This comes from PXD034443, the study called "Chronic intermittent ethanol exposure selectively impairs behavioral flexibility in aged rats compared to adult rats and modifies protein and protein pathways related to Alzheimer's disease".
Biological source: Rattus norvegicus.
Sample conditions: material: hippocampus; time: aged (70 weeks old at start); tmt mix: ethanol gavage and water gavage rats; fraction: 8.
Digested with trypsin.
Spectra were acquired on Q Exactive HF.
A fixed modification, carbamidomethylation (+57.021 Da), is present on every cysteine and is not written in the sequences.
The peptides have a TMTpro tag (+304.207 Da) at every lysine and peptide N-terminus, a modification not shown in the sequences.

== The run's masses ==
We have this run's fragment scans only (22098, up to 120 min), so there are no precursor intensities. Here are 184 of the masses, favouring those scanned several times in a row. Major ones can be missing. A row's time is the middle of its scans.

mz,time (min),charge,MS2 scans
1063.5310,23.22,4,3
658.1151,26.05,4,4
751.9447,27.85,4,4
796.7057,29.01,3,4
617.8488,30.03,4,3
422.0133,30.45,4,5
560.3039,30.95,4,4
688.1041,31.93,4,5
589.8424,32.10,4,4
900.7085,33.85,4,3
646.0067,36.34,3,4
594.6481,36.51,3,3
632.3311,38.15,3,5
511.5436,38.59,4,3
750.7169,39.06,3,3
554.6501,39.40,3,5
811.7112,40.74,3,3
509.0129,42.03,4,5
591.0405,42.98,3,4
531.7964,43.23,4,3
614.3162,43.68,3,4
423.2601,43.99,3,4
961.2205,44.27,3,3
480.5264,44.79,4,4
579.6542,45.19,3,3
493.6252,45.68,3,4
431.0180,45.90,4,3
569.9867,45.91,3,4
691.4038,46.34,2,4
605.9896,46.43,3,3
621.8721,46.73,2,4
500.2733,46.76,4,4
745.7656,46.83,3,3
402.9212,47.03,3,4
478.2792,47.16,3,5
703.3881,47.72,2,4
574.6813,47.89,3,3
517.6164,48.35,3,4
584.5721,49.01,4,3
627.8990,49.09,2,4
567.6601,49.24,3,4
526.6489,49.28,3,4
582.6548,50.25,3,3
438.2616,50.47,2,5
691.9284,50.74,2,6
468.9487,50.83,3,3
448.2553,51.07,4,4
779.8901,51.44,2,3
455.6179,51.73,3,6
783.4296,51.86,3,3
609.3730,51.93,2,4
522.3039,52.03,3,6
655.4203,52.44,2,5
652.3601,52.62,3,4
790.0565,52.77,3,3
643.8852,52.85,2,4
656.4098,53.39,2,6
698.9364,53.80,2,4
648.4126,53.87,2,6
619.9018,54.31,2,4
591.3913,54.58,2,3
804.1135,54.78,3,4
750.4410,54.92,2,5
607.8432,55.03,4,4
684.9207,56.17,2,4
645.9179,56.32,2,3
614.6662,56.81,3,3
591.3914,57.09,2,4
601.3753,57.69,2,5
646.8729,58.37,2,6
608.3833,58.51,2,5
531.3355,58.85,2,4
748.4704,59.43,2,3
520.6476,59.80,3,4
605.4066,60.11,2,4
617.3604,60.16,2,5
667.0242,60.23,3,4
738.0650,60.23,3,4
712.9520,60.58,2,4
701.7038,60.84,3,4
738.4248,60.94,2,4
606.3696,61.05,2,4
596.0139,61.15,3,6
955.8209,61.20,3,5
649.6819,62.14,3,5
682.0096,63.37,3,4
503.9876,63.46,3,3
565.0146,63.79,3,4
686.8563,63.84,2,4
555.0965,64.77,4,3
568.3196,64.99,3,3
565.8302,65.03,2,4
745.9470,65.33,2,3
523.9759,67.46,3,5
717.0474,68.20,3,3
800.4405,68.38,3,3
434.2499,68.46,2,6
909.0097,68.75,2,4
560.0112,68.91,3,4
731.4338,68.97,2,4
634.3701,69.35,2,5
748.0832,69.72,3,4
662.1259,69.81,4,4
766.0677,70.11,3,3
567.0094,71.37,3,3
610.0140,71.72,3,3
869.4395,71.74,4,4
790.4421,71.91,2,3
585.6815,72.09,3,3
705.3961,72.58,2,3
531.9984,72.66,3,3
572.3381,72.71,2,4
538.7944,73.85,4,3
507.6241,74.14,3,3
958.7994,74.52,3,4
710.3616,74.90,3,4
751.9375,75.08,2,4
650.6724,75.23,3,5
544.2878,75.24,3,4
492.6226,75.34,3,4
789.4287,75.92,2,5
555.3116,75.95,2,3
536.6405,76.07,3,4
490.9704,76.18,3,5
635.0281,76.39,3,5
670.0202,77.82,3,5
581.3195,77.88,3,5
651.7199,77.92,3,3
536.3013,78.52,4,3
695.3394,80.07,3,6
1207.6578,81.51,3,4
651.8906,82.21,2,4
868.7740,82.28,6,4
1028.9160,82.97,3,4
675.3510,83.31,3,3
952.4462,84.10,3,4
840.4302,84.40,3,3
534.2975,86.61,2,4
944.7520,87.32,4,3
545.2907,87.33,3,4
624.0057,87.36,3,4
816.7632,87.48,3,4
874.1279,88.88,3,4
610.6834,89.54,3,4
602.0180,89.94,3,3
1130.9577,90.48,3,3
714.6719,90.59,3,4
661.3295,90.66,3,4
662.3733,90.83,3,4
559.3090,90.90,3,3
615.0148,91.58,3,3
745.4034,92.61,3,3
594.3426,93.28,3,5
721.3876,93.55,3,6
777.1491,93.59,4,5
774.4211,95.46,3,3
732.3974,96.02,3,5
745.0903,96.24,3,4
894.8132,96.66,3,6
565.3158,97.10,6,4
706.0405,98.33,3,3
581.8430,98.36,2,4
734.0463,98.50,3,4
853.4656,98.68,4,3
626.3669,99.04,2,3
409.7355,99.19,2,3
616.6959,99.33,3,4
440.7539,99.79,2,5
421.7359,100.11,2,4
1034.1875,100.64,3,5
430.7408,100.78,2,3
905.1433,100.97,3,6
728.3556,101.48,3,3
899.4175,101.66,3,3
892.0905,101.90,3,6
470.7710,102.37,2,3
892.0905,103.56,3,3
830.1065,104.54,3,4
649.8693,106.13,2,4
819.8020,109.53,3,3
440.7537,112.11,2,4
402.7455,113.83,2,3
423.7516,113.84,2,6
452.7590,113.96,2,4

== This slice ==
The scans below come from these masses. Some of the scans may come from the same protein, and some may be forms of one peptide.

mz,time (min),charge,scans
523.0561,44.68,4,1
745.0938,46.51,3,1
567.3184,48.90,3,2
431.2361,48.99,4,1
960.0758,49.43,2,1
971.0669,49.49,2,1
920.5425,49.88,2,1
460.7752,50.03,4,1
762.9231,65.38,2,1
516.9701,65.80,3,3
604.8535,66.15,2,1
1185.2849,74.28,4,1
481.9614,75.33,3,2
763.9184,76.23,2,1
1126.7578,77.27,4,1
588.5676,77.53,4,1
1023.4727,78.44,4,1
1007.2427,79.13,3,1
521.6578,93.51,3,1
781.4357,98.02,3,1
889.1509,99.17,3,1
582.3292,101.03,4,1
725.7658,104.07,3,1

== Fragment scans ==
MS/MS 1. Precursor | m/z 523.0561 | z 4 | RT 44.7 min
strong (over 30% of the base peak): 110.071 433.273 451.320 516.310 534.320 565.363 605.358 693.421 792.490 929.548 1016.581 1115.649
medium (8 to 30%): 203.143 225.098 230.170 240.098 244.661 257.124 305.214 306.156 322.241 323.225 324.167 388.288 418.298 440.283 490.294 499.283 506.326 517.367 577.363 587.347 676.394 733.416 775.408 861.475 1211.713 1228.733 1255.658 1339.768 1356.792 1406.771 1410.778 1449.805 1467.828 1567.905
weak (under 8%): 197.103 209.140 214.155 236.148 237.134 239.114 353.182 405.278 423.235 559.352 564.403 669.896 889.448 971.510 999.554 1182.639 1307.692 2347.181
Sequence: QTAQQIVSHVQNK, 99%
Source protein: a variant or close relative of Family with sequence similarity 120 member C (Fam120c, A0A8I6A052)
What each peak is: {"451.320": "y1", "565.363": "y2", "693.421": "y3", "792.490": "y4", "929.548": "y5", "1016.581": "y6", "1115.649": "y7", "1228.733": "y8", "1356.792": "y9", "433.273": "b1", "534.320": "b2", "605.358": "b3", "733.416": "b4", "861.475": "b5", "676.394": "y3-NH3", "999.554": "y6-NH3", "1211.713": "y8-NH3", "1339.768": "y9-NH3", "669.896": "y9-H2O²⁺", "1467.828": "y10-NH3", "516.310": "b2-H2O", "587.347": "b3-H2O", "405.278": "a1", "506.326": "a2", "577.363": "a3", "197.103": "internal-SH-CO", "209.140": "internal-HV-CO", "225.098": "internal-SH", "237.134": "internal-HV", "257.124": "internal-QQ", "306.156": "internal-VSH-H2O", "324.167": "internal-VSH", "423.235": "internal-VSHV", "110.071": "imm. H", "305.214": "whole tag"}

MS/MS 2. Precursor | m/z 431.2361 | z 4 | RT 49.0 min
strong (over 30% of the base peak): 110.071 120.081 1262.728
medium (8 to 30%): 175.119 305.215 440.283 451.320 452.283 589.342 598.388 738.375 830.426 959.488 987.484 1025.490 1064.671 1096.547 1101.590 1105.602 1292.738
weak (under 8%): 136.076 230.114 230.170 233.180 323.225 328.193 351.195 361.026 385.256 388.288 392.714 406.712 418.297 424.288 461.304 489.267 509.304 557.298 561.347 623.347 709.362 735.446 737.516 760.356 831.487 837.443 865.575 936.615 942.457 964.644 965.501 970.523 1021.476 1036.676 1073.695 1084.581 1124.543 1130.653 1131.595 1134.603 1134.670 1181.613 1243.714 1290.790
Sequence: FGNDVQHFK + a sodium ion in place of a proton (+21.982 Da) (site open), 90%
Source protein: Growth factor receptor-bound protein 2 (Grb2, P62994)
What each peak is: {"451.320": "y1", "598.388": "y2", "735.446": "y3", "452.283": "b1", "509.304": "b2", "623.347": "b3", "760.356": "b4", "987.484": "b6", "1124.543": "b7", "424.288": "a1", "959.488": "a6", "1096.547": "a7", "110.071": "imm. H", "120.081": "imm. F", "305.215": "whole tag"}

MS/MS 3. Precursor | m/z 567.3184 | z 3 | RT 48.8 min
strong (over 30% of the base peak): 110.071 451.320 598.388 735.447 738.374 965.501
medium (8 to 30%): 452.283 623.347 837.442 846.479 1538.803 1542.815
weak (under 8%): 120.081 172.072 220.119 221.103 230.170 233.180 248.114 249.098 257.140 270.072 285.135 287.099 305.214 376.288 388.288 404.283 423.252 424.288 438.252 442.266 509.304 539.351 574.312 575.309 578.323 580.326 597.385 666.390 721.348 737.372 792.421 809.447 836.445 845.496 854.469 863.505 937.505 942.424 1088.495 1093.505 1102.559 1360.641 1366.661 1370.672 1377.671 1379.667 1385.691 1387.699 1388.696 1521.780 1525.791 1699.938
Compared with scan 2, the neutral mass is about 21.98 Da lighter. The peaks in common include that scan's b1, b2, b3, y1, y2 and y3. Moved by the same mass: that scan's b4 to 738.374, b6 to 965.501, b7 to 1102.559.
Sequence: FGNDVQHFK, 99%
Source protein: Growth factor receptor-bound protein 2 (Grb2, P62994)
What each peak is: {"451.320": "y1", "598.388": "y2", "735.447": "y3", "863.505": "y4", "452.283": "b1", "509.304": "b2", "623.347": "b3", "738.374": "b4", "837.442": "b5", "965.501": "b6", "1102.559": "b7", "845.496": "y4-H2O", "846.479": "y4-NH3", "721.348": "b4-NH3", "424.288": "a1", "809.447": "a5", "937.505": "a6", "1699.938": "p", "172.072": "internal-GN", "257.140": "internal-HF-CO", "285.135": "internal-HF", "287.099": "internal-GND", "110.071": "imm. H", "120.081": "imm. F", "305.214": "whole tag"}

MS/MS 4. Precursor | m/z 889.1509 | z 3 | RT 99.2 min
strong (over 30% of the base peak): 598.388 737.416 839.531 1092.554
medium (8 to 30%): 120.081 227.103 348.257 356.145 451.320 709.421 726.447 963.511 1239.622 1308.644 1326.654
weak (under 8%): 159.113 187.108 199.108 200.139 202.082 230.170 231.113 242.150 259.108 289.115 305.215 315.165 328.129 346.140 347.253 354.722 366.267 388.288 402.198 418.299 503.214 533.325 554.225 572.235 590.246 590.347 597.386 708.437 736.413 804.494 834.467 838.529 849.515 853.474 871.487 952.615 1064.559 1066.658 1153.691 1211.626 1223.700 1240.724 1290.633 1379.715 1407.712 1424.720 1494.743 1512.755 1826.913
Sequence: LDGFPEEFSVSSNIIQFK, 99%
Source protein: Potassium channel tetramerization domain containing 4 (Kctd4, D3ZXL9)
What each peak is: {"451.320": "y1", "598.388": "y2", "726.447": "y3", "839.531": "y4", "952.615": "y5", "1066.658": "y6", "1153.691": "y7", "1240.724": "y8", "418.299": "b1", "533.325": "b2", "590.347": "b3", "737.416": "b4", "834.467": "b5", "963.511": "b6", "1092.554": "b7", "1239.622": "b8", "1326.654": "b9", "1512.755": "b11", "1826.913": "b14", "708.437": "y3-H2O", "709.421": "y3-NH3", "1223.700": "y8-NH3", "1308.644": "b9-H2O", "1407.712": "b10-H2O", "1494.743": "b11-H2O", "1064.559": "a7", "1211.626": "a8", "159.113": "internal-SV-CO", "187.108": "internal-SV", "199.108": "internal-PE-CO", "202.082": "internal-SN", "227.103": "internal-PE", "242.150": "internal-IQ", "289.115": "internal-SSN", "315.165": "internal-SNI", "356.145": "internal-PEE", "402.198": "internal-SSNI", "503.214": "internal-FPEE", "590.246": "internal-PEEFS", "120.081": "imm. F", "305.215": "whole tag"}

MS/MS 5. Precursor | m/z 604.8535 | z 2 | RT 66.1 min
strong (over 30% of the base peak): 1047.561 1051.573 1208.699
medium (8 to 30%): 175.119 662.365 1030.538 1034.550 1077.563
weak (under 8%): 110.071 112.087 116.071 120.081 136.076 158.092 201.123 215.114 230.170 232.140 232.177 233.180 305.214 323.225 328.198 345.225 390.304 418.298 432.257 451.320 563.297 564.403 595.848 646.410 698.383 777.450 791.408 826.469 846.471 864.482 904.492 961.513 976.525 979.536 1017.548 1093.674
Sequence: IEVMSLGR, 99%
Source protein: Transmembrane protein with EGF-like and two follistatin-like domains 2 (Tmeff2, A0A8I6GGQ4)
What each peak is: {"175.119": "y1", "232.140": "y2", "345.225": "y3", "432.257": "y4", "563.297": "y5", "662.365": "y6", "791.408": "y7", "418.298": "b1", "646.410": "b3", "777.450": "b4", "864.482": "b5", "158.092": "y1-NH3", "215.114": "y2-NH3", "328.198": "y3-NH3", "846.471": "b5-H2O", "390.304": "a1", "595.848": "p-H2O²⁺", "1208.699": "p", "112.087": "imm. R-NH3", "305.214": "whole tag"}

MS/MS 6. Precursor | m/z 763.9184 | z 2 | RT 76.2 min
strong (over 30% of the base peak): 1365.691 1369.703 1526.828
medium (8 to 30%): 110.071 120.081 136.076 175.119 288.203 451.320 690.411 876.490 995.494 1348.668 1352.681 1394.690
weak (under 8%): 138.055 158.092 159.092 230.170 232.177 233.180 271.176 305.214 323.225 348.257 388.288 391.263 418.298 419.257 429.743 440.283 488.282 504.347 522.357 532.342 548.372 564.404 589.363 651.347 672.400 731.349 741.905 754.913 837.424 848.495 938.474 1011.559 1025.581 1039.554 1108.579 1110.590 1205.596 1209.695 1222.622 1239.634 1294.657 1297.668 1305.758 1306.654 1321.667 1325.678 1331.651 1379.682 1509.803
Sequence: NLGTWYAELR, 99%
Source protein: RAB, member of RAS oncogene family like 2 (Rabl2, A0A0G2QC52)
What each peak is: {"175.119": "y1", "288.203": "y2", "488.282": "y4", "651.347": "y5", "837.424": "y6", "938.474": "y7", "995.494": "y8", "1108.579": "y9", "419.257": "b1", "532.342": "b2", "589.363": "b3", "690.411": "b4", "876.490": "b5", "1039.554": "b6", "1110.590": "b7", "1239.634": "b8", "158.092": "y1-NH3", "271.176": "y2-NH3", "672.400": "b4-H2O", "391.263": "a1", "504.347": "a2", "848.495": "a5", "1011.559": "a6", "754.913": "p-H2O²⁺", "1526.828": "p", "136.076": "imm. Y", "159.092": "imm. W", "305.214": "whole tag"}

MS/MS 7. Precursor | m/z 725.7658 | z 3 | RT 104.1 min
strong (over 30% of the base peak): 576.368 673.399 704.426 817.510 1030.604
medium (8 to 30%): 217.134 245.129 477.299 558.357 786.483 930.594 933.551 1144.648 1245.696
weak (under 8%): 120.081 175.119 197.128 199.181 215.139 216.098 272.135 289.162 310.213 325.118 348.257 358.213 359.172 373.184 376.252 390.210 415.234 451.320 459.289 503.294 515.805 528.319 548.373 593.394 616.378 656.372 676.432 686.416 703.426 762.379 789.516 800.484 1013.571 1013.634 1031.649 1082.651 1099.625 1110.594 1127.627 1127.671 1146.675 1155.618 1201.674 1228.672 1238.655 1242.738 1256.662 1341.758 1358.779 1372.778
Sequence: ATVQLLTNPFIGLLTNR, 99%
Source protein: Synaptic vesicular amine transporter (Slc18a2, Q01827)
What each peak is: {"175.119": "y1", "289.162": "y2", "390.210": "y3", "503.294": "y4", "616.378": "y5", "673.399": "y6", "786.483": "y7", "933.551": "y8", "1030.604": "y9", "515.805": "y9²⁺", "1144.648": "y10", "1245.696": "y11", "1358.779": "y12", "376.252": "b1", "477.299": "b2", "576.368": "b3", "704.426": "b4", "817.510": "b5", "930.594": "b6", "1031.649": "b7", "1242.738": "b9", "272.135": "y2-NH3", "373.184": "y3-NH3", "656.372": "y6-NH3", "1013.571": "y9-NH3", "1127.627": "y10-NH3", "1228.672": "y11-NH3", "1341.758": "y12-NH3", "459.289": "b2-H2O", "558.357": "b3-H2O", "686.416": "b4-H2O", "800.484": "b5-NH3", "1013.634": "b7-H2O", "1127.671": "b8-H2O", "1372.778": "b10-NH3", "348.257": "a1", "548.373": "a3", "676.432": "a4", "789.516": "a5", "197.128": "internal-LT-H2O", "215.139": "internal-LT", "216.098": "internal-TN", "217.134": "internal-PF-CO", "245.129": "internal-PF", "358.213": "internal-PFI", "359.172": "internal-NPF", "415.234": "internal-PFIG", "528.319": "internal-PFIGL", "120.081": "imm. F"}

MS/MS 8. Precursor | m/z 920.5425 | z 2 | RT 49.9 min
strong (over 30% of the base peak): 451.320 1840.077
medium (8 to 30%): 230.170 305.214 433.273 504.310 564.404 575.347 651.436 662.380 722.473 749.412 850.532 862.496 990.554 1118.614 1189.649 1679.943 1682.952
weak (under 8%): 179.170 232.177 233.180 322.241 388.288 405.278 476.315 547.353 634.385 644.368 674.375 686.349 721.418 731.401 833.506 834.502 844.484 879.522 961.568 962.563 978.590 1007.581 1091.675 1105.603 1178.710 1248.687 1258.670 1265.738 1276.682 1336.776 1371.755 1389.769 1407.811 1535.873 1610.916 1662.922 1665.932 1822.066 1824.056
Sequence: QAASSLQQASLK, 99%
Source protein: Stress-70 protein, mitochondrial (Hspa9, P48721)
What each peak is: {"451.320": "y1", "564.404": "y2", "651.436": "y3", "722.473": "y4", "850.532": "y5", "978.590": "y6", "1091.675": "y7", "1178.710": "y8", "1265.738": "y9", "1336.776": "y10", "1407.811": "y11", "433.273": "b1", "504.310": "b2", "575.347": "b3", "662.380": "b4", "749.412": "b5", "862.496": "b6", "990.554": "b7", "1118.614": "b8", "1189.649": "b9", "1276.682": "b10", "1389.769": "b11", "833.506": "y5-NH3", "961.568": "y6-NH3", "644.368": "b4-H2O", "731.401": "b5-H2O", "844.484": "b6-H2O", "1258.670": "b10-H2O", "1371.755": "b11-H2O", "405.278": "a1", "476.315": "a2", "547.353": "a3", "634.385": "a4", "721.418": "a5", "834.502": "a6", "962.563": "a7", "1248.687": "a10", "1840.077": "p", "305.214": "whole tag"}

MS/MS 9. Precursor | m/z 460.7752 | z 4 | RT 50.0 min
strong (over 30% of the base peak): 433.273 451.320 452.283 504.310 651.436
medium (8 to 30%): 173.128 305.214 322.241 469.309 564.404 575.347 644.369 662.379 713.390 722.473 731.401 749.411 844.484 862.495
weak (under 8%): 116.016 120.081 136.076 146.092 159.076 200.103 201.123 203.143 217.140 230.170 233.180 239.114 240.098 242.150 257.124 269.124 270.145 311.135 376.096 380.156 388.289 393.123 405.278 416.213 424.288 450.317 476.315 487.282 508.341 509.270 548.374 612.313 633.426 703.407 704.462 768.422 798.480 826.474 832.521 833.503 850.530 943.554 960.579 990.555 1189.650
The same neutral mass as scan 8, at another charge and at about the same time. Recurring here: that scan's b6, b7, b9, y1, y2, y3, y4 and y5.
Sequence: QAASSLQQASLK, 99%
Source protein: Stress-70 protein, mitochondrial (Hspa9, P48721)
What each peak is: {"451.320": "y1", "564.404": "y2", "651.436": "y3", "722.473": "y4", "850.530": "y5", "433.273": "b1", "504.310": "b2", "575.347": "b3", "662.379": "b4", "749.411": "b5", "862.495": "b6", "990.555": "b7", "1189.650": "b9", "633.426": "y3-H2O", "704.462": "y4-H2O", "832.521": "y5-H2O", "833.503": "y5-NH3", "960.579": "y6-H2O", "487.282": "b2-NH3", "644.369": "b4-H2O", "731.401": "b5-H2O", "844.484": "b6-H2O", "405.278": "a1", "476.315": "a2", "159.076": "internal-AS", "173.128": "internal-SL-CO", "200.103": "internal-QA", "201.123": "internal-SL", "242.150": "internal-LQ", "257.124": "internal-QQ", "416.213": "internal-SSLQ", "305.214": "whole tag"}

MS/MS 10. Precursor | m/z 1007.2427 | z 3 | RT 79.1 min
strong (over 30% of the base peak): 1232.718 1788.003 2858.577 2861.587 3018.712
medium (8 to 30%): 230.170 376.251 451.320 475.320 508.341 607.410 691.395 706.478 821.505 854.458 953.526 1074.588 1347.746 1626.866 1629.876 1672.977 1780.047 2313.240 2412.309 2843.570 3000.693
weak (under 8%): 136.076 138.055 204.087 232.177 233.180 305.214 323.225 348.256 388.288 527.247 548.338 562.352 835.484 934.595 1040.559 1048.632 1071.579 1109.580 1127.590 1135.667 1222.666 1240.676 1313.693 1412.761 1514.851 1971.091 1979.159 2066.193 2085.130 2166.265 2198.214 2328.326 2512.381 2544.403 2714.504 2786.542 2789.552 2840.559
Sequence: AVSEYVSSIKDPSNLDVVGK, 99%
Source protein: Family with sequence similarity 120 member C (Fam120c, A0A8I6A052)
What each peak is: {"451.320": "y1", "508.341": "y2", "607.410": "y3", "706.478": "y4", "821.505": "y5", "934.595": "y6", "1048.632": "y7", "1135.667": "y8", "1232.718": "y9", "1347.746": "y10", "1780.047": "y11", "2166.265": "y15", "376.251": "b1", "475.320": "b2", "562.352": "b3", "691.395": "b4", "854.458": "b5", "953.526": "b6", "1040.559": "b7", "1127.590": "b8", "1240.676": "b9", "1672.977": "b10", "1788.003": "b11", "2512.381": "b18", "1109.580": "b8-H2O", "1222.666": "b9-H2O", "348.256": "a1", "527.247": "internal-PSNLD", "548.338": "internal-KD", "136.076": "imm. Y", "305.214": "whole tag"}

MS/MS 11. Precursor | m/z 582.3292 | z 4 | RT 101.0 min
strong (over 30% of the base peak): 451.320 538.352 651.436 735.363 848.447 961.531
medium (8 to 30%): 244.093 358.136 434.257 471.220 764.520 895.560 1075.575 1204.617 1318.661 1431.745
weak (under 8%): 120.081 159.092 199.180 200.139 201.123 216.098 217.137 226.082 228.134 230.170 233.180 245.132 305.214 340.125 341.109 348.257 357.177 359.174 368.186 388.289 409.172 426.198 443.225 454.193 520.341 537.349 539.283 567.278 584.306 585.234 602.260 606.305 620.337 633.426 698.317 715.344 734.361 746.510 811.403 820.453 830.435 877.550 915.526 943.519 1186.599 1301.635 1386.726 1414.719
Sequence: EWDLLNENIMLLSK, 99%
Source protein: 26S proteasome non-ATPase regulatory subunit 12 (Psmd12, Q5XIC6)
What each peak is: {"451.320": "y1", "538.352": "y2", "651.436": "y3", "764.520": "y4", "895.560": "y5", "434.257": "b1", "620.337": "b2", "735.363": "b3", "848.447": "b4", "961.531": "b5", "1075.575": "b6", "1204.617": "b7", "1318.661": "b8", "1431.745": "b9", "520.341": "y2-H2O", "633.426": "y3-H2O", "746.510": "y4-H2O", "877.550": "y5-H2O", "830.435": "b4-H2O", "943.519": "b5-H2O", "1186.599": "b7-H2O", "1301.635": "b8-NH3", "1414.719": "b9-NH3", "820.453": "a4", "200.139": "internal-LN-CO", "201.123": "internal-LS", "216.098": "internal-NE-CO", "217.137": "internal-IM-CO", "226.082": "internal-NE-H2O", "228.134": "internal-LN", "244.093": "internal-NE", "245.132": "internal-IM", "340.125": "internal-NEN-H2O", "357.177": "internal-LNE", "358.136": "internal-NEN", "359.174": "internal-NIM", "471.220": "internal-LNEN", "159.092": "imm. W", "305.214": "whole tag"}

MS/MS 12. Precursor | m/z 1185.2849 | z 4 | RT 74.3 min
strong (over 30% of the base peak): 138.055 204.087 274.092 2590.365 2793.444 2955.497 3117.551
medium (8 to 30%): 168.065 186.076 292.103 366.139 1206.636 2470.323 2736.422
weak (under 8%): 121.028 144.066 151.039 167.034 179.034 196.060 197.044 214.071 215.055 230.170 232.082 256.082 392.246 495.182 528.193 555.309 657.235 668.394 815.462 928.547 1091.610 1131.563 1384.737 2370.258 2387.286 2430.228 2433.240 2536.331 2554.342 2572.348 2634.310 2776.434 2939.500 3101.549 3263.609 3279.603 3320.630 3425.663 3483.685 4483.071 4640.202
Sequence: SYIFIYDGNKN(HexNAc4Hex5Fuc1NeuAc2)STTR, 90%
Source protein: Leukocyte surface antigen CD47 (Cd47, P97829)
What each peak is: {"392.246": "b1", "555.309": "b2", "668.394": "b3", "815.462": "b4", "928.547": "b5", "1091.610": "b6", "1206.636": "b7", "138.055": "HexNAc fragment", "144.066": "HexNAc fragment", "168.065": "HexNAc-2H2O", "186.076": "HexNAc-H2O", "204.087": "HexNAc", "274.092": "NeuAc-H2O", "292.103": "NeuAc", "366.139": "HexHexNAc", "528.193": "Hex2HexNAc", "657.235": "HexHexNAcNeuAc", "2387.286": "Y0", "2590.365": "Y1", "2736.422": "Y1+Fuc", "2793.444": "Y2", "2939.500": "Y2+Fuc", "2955.497": "Y3", "3117.551": "Y4", "3279.603": "Y5"}

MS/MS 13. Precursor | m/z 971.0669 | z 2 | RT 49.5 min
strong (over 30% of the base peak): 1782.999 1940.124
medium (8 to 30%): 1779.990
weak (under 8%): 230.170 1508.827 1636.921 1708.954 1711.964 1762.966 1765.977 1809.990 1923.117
Sequence: AKAEEMLSK + a sodium ion in place of a proton (+21.982 Da) (site open), 40%
Source protein: Growth factor receptor-bound protein 2 (Grb2, P62994), if the peptide is right
What each peak is: nothing assigned

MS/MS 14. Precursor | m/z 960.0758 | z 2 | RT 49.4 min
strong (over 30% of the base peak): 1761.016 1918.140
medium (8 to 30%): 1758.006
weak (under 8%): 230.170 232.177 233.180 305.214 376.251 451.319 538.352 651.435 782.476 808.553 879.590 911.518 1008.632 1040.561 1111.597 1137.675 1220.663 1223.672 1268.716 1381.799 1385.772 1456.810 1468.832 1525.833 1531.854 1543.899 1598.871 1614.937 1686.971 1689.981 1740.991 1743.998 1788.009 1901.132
Sequence: AKAEEMLSK, 99%
Source protein: Growth factor receptor-bound protein 2 (Grb2, P62994)
What each peak is: {"451.319": "y1", "538.352": "y2", "651.435": "y3", "782.476": "y4", "911.518": "y5", "1040.561": "y6", "1111.597": "y7", "1543.899": "y8", "376.251": "b1", "808.553": "b2", "879.590": "b3", "1008.632": "b4", "1137.675": "b5", "1268.716": "b6", "1381.799": "b7", "1468.832": "b8", "305.214": "whole tag"}

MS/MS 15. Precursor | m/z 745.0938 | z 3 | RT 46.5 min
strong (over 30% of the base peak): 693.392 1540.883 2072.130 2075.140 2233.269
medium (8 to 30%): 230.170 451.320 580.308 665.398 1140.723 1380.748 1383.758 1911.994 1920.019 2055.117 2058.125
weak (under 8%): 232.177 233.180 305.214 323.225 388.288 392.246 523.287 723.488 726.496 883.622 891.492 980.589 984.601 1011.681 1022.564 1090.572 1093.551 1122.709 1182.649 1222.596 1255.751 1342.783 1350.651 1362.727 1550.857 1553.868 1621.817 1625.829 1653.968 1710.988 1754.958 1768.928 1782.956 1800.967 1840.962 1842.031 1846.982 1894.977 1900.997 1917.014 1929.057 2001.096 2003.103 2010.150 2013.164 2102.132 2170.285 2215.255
Sequence: SMGLPTSDEQKK, 99%
Source protein: Nuclear migration protein nudC (Nudc, Q63525)
What each peak is: {"451.320": "y1", "883.622": "y2", "1011.681": "y3", "1140.723": "y4", "1255.751": "y5", "1342.783": "y6", "1540.883": "y8", "1653.968": "y9", "1710.988": "y10", "1842.031": "y11", "392.246": "b1", "523.287": "b2", "580.308": "b3", "693.392": "b4", "891.492": "b6", "1093.551": "b8", "1222.596": "b9", "1350.651": "b10", "1782.956": "b11", "1122.709": "y4-H2O", "665.398": "a4", "1754.958": "a11", "2233.269": "p", "305.214": "whole tag"}

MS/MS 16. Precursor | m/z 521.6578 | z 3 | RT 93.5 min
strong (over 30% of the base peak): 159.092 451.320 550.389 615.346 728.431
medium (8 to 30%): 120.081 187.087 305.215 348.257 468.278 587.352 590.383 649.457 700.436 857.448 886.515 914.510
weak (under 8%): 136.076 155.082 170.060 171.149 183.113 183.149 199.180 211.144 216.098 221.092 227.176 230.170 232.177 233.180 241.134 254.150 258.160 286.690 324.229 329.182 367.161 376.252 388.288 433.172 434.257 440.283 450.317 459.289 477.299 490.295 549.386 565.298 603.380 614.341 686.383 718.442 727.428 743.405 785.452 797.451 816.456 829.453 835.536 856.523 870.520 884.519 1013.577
Sequence: YFLWVVK, 99%
Source protein: Growth factor receptor-bound protein 2 (Grb2, P62994)
What each peak is: {"451.320": "y1", "550.389": "y2", "649.457": "y3", "835.536": "y4", "468.278": "b1", "615.346": "b2", "728.431": "b3", "914.510": "b4", "1013.577": "b5", "440.283": "a1", "587.352": "a2", "700.436": "a3", "886.515": "a4", "120.081": "imm. F", "136.076": "imm. Y", "159.092": "imm. W", "305.215": "whole tag"}

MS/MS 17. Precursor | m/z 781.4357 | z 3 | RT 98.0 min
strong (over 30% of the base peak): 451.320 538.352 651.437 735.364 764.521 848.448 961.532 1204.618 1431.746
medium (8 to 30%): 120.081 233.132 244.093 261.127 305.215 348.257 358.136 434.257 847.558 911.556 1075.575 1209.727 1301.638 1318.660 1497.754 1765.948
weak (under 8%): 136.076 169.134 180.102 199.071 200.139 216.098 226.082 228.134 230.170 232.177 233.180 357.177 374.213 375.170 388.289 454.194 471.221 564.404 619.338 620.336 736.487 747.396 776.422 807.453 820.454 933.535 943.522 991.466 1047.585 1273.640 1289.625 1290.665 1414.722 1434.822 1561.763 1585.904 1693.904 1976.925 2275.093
Relative to scan 11, the neutral mass is about 16.00 Da heavier. Recurring here: that scan's b6, b7, b8, b9, y1, y2, y3 and y4. Moved by the same mass: that scan's y5 to 911.556.
Sequence: EWDLLNENIM(ox)LLSK, 99%
Source protein: 26S proteasome non-ATPase regulatory subunit 12 (Psmd12, Q5XIC6)
What each peak is: {"451.320": "y1", "538.352": "y2", "651.437": "y3", "764.521": "y4", "911.556": "y5", "434.257": "b1", "620.336": "b2", "735.364": "b3", "848.448": "b4", "961.532": "b5", "1075.575": "b6", "1204.618": "b7", "1318.660": "b8", "1431.746": "b9", "847.558": "y5-CH4SO", "943.522": "b5-H2O", "1301.638": "b8-NH3", "1414.722": "b9-NH3", "1561.763": "b10-NH3", "820.454": "a4", "933.535": "a5", "1047.585": "a6", "1290.665": "a8", "200.139": "internal-LN-CO", "216.098": "internal-NE-CO", "226.082": "internal-NE-H2O", "228.134": "internal-LN", "233.132": "internal-IM(ox)-CO", "244.093": "internal-NE", "261.127": "internal-IM(ox)", "357.177": "internal-LNE", "358.136": "internal-NEN", "374.213": "internal-IM(ox)L", "375.170": "internal-NIM(ox)", "471.221": "internal-LNEN", "305.215": "whole tag"}
Further peaks fit a co-eluting peptide: DQAQEDAQVAAEILEIADTPSGDK/4 at m/z 781.40, with b3 619.338, b4 747.396, y5 807.453, b6 991.466, b9 1289.625

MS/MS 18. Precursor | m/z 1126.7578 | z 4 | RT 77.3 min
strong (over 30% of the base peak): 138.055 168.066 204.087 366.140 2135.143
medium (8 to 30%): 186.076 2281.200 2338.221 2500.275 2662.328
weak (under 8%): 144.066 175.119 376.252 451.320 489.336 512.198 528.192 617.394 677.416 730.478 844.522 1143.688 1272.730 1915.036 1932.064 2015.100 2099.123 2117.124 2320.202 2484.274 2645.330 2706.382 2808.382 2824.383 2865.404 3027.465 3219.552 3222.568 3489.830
Sequence: ALQLNWLENGNLSR carrying about 2571 Da of N-glycan of unsettled composition, taking the precursor as the M+1 isotope peak, 90%
Source protein: Tyrosine-protein phosphatase non-receptor type substrate 1 (Sirpa, P97710)
What each peak is: {"175.119": "y1", "376.252": "b1", "489.336": "b2", "617.394": "b3", "730.478": "b4", "844.522": "b5", "1143.688": "b7", "1272.730": "b8", "138.055": "HexNAc fragment", "144.066": "HexNAc fragment", "168.066": "HexNAc-2H2O", "186.076": "HexNAc-H2O", "204.087": "HexNAc", "366.140": "HexHexNAc", "512.198": "HexHexNAcFuc", "528.192": "Hex2HexNAc", "1932.064": "Y0", "2135.143": "Y1", "2281.200": "Y1+Fuc", "2338.221": "Y2", "2484.274": "Y2+Fuc", "2500.275": "Y3", "2662.328": "Y4", "2824.383": "Y5"}

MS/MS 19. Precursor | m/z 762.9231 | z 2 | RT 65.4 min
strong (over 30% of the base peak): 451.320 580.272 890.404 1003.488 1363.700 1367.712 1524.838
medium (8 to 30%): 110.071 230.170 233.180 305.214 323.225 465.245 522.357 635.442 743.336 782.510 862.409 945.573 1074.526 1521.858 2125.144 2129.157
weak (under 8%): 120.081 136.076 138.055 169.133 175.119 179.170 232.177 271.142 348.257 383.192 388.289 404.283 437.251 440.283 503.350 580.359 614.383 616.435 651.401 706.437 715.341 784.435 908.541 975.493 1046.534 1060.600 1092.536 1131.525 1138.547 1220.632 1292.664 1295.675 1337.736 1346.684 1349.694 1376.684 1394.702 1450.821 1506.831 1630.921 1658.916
Sequence: CDYFLAK, 99%
Source protein: E3 ubiquitin-protein ligase TRIM32 (Trim32, Q66H79)
What each peak is: {"451.320": "y1", "522.357": "y2", "635.442": "y3", "782.510": "y4", "945.573": "y5", "1060.600": "y6", "465.245": "b1", "580.272": "b2", "743.336": "b3", "890.404": "b4", "1003.488": "b5", "1074.526": "b6", "437.251": "a1", "715.341": "a3", "862.409": "a4", "975.493": "a5", "1046.534": "a6", "1524.838": "p", "120.081": "imm. F", "136.076": "imm. Y", "305.214": "whole tag"}

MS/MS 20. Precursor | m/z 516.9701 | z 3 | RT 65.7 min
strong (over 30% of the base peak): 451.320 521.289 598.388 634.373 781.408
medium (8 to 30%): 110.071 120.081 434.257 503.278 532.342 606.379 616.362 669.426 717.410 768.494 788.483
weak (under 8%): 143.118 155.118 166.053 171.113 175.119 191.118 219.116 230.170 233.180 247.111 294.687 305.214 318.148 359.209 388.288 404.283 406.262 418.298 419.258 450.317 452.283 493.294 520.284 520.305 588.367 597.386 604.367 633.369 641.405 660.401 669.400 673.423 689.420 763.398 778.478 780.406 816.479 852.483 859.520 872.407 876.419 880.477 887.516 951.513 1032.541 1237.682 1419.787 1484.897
Sequence: ESIM(ox)VAFK, 99%
Source protein: Aquaporin-4 (Aqp4, P47863)
What each peak is: {"451.320": "y1", "598.388": "y2", "669.426": "y3", "768.494": "y4", "434.257": "b1", "521.289": "b2", "634.373": "b3", "781.408": "b4", "880.477": "b5", "951.513": "b6", "503.278": "b2-H2O", "616.362": "b3-H2O", "717.410": "b4-CH4SO", "763.398": "b4-H2O", "816.479": "b5-CH4SO", "887.516": "b6-CH4SO", "406.262": "a1", "493.294": "a2", "606.379": "a3", "852.483": "a5", "143.118": "internal-VA-CO", "171.113": "internal-VA", "219.116": "internal-M(ox)V-CO", "247.111": "internal-M(ox)V", "318.148": "internal-M(ox)VA", "120.081": "imm. F", "305.214": "whole tag"}

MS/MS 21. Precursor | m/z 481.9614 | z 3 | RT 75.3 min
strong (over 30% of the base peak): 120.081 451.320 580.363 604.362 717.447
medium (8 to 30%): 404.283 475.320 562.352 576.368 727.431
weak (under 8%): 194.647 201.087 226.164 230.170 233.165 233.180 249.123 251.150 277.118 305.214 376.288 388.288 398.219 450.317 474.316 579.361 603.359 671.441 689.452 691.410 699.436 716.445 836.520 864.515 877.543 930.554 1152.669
Sequence: VAELFEK, 99%
Source protein: Sorting nexin-5 (Snx5, B1H267)
What each peak is: {"451.320": "y1", "226.164": "y1²⁺", "580.363": "y2", "727.431": "y3", "404.283": "b1", "475.320": "b2", "604.362": "b3", "717.447": "b4", "864.515": "b5", "562.352": "y2-H2O", "699.436": "b4-H2O", "376.288": "a1", "576.368": "a3", "689.452": "a4", "836.520": "a5", "201.087": "internal-AE", "249.123": "internal-FE-CO", "277.118": "internal-FE", "120.081": "imm. F", "305.214": "whole tag"}

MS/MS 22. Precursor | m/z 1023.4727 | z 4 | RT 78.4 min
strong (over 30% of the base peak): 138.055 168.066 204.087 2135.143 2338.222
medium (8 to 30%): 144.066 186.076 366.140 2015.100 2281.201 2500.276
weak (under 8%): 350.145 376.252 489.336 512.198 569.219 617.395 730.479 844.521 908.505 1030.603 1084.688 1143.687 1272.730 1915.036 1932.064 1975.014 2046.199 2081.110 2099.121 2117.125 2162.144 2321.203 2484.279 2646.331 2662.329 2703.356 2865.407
Sequence: ALQLNWLENGNLSR carrying about 2159 Da of N-glycan of unsettled composition, 90%
Source protein: Tyrosine-protein phosphatase non-receptor type substrate 1 (Sirpa, P97710)
What each peak is: {"376.252": "b1", "489.336": "b2", "617.395": "b3", "730.479": "b4", "844.521": "b5", "1030.603": "b6", "1143.687": "b7", "1272.730": "b8", "138.055": "HexNAc fragment", "144.066": "HexNAc fragment", "168.066": "HexNAc-2H2O", "186.076": "HexNAc-H2O", "204.087": "HexNAc", "366.140": "HexHexNAc", "512.198": "HexHexNAcFuc", "1932.064": "Y0", "2135.143": "Y1", "2281.201": "Y1+Fuc", "2338.222": "Y2", "2484.279": "Y2+Fuc", "2500.276": "Y3", "2662.329": "Y4"}

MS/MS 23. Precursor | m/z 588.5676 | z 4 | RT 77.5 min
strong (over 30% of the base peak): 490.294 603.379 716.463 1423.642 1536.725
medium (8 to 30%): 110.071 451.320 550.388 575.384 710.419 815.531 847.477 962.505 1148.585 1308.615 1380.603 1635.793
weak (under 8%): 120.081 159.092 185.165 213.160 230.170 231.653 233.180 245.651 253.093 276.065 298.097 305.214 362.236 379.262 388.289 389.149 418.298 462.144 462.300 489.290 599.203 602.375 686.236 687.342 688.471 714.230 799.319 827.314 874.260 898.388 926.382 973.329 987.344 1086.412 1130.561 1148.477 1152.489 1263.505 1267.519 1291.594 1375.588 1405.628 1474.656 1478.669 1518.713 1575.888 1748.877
Sequence: GQLLVLDCWDHCVK, 99%
Source protein: E3 ubiquitin-protein ligase TRIM32 (Trim32, Q66H79)
What each peak is: {"451.320": "y1", "550.388": "y2", "710.419": "y3", "847.477": "y4", "962.505": "y5", "1148.585": "y6", "1308.615": "y7", "1423.642": "y8", "1536.725": "y9", "1635.793": "y10", "1748.877": "y11", "362.236": "b1", "490.294": "b2", "603.379": "b3", "716.463": "b4", "815.531": "b5", "1291.594": "y7-NH3", "1405.628": "y8-H2O", "1518.713": "y9-H2O", "462.300": "a2", "575.384": "a3", "688.471": "a4", "185.165": "internal-LV-CO", "213.160": "internal-LV", "253.093": "internal-DH", "276.065": "internal-DC", "298.097": "internal-HC", "389.149": "internal-LDC", "462.144": "internal-DCW", "599.203": "internal-CWDH", "110.071": "imm. H", "159.092": "imm. W", "305.214": "whole tag"}

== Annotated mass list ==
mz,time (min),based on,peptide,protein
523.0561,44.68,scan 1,QTAQQIVSHVQNK,a variant or close relative of Fam120c
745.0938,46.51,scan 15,SMGLPTSDEQKK,Nudc
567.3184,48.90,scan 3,FGNDVQHFK,Grb2
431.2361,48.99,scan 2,"FGNDVQHFK and a sodium ion in place of a proton (+21.982 Da), position not fixed by the fragments",Grb2
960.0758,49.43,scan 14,AKAEEMLSK,Grb2
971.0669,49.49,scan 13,"AKAEEMLSK plus a sodium ion in place of a proton (+21.982 Da), site not determined (only a guess)","Grb2, if the peptide is right"
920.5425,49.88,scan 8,QAASSLQQASLK,Hspa9
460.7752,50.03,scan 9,QAASSLQQASLK,Hspa9
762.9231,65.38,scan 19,CDYFLAK,Trim32
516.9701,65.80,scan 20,ESIM(ox)VAFK,Aqp4
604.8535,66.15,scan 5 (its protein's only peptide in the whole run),IEVMSLGR,Tmeff2 (rests on one peptide)
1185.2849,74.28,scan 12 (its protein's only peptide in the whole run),SYIFIYDGNKN(HexNAc4Hex5Fuc1NeuAc2)STTR,Cd47 (rests on one peptide)
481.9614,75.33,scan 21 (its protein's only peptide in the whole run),VAELFEK,Snx5 (rests on one peptide)
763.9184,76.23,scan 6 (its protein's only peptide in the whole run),NLGTWYAELR,Rabl2 (rests on one peptide)
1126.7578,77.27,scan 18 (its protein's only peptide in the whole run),"ALQLNWLENGNLSR carrying about 2571 Da of N-glycan of unsettled composition, taking the precursor as the M+1 isotope peak",Sirpa (rests on one peptide)
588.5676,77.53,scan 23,GQLLVLDCWDHCVK,Trim32
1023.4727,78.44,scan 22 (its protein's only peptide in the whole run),"ALQLNWLENGNLSR with an N-glycan of about 2159 Da, composition not settled",Sirpa (rests on one peptide)
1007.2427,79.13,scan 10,AVSEYVSSIKDPSNLDVVGK,Fam120c
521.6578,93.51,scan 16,YFLWVVK,Grb2
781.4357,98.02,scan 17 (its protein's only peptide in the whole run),EWDLLNENIM(ox)LLSK,Psmd12 (rests on one peptide)
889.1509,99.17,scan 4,LDGFPEEFSVSSNIIQFK,Kctd4
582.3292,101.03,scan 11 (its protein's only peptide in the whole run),EWDLLNENIMLLSK,Psmd12 (rests on one peptide)
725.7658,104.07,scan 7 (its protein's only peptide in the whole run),ATVQLLTNPFIGLLTNR,Slc18a2 (rests on one peptide)

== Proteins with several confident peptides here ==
- Scans 1 and 10: 2 peptides of Family with sequence similarity 120 member C (Fam120c, A0A8I6A052) or of its close relatives.
- Scans 2, 3, 14 and 16: 3 peptides of Growth factor receptor-bound protein 2 (Grb2, P62994). These scans cover residues 68-76, 101-109 and 118-124 of its 217 residues. Scan 13 may belong here too.
- Scans 19 and 23: 2 peptides of E3 ubiquitin-protein ligase TRIM32 (Trim32, Q66H79). These scans cover residues 240-246 and 630-643 of its 655 residues.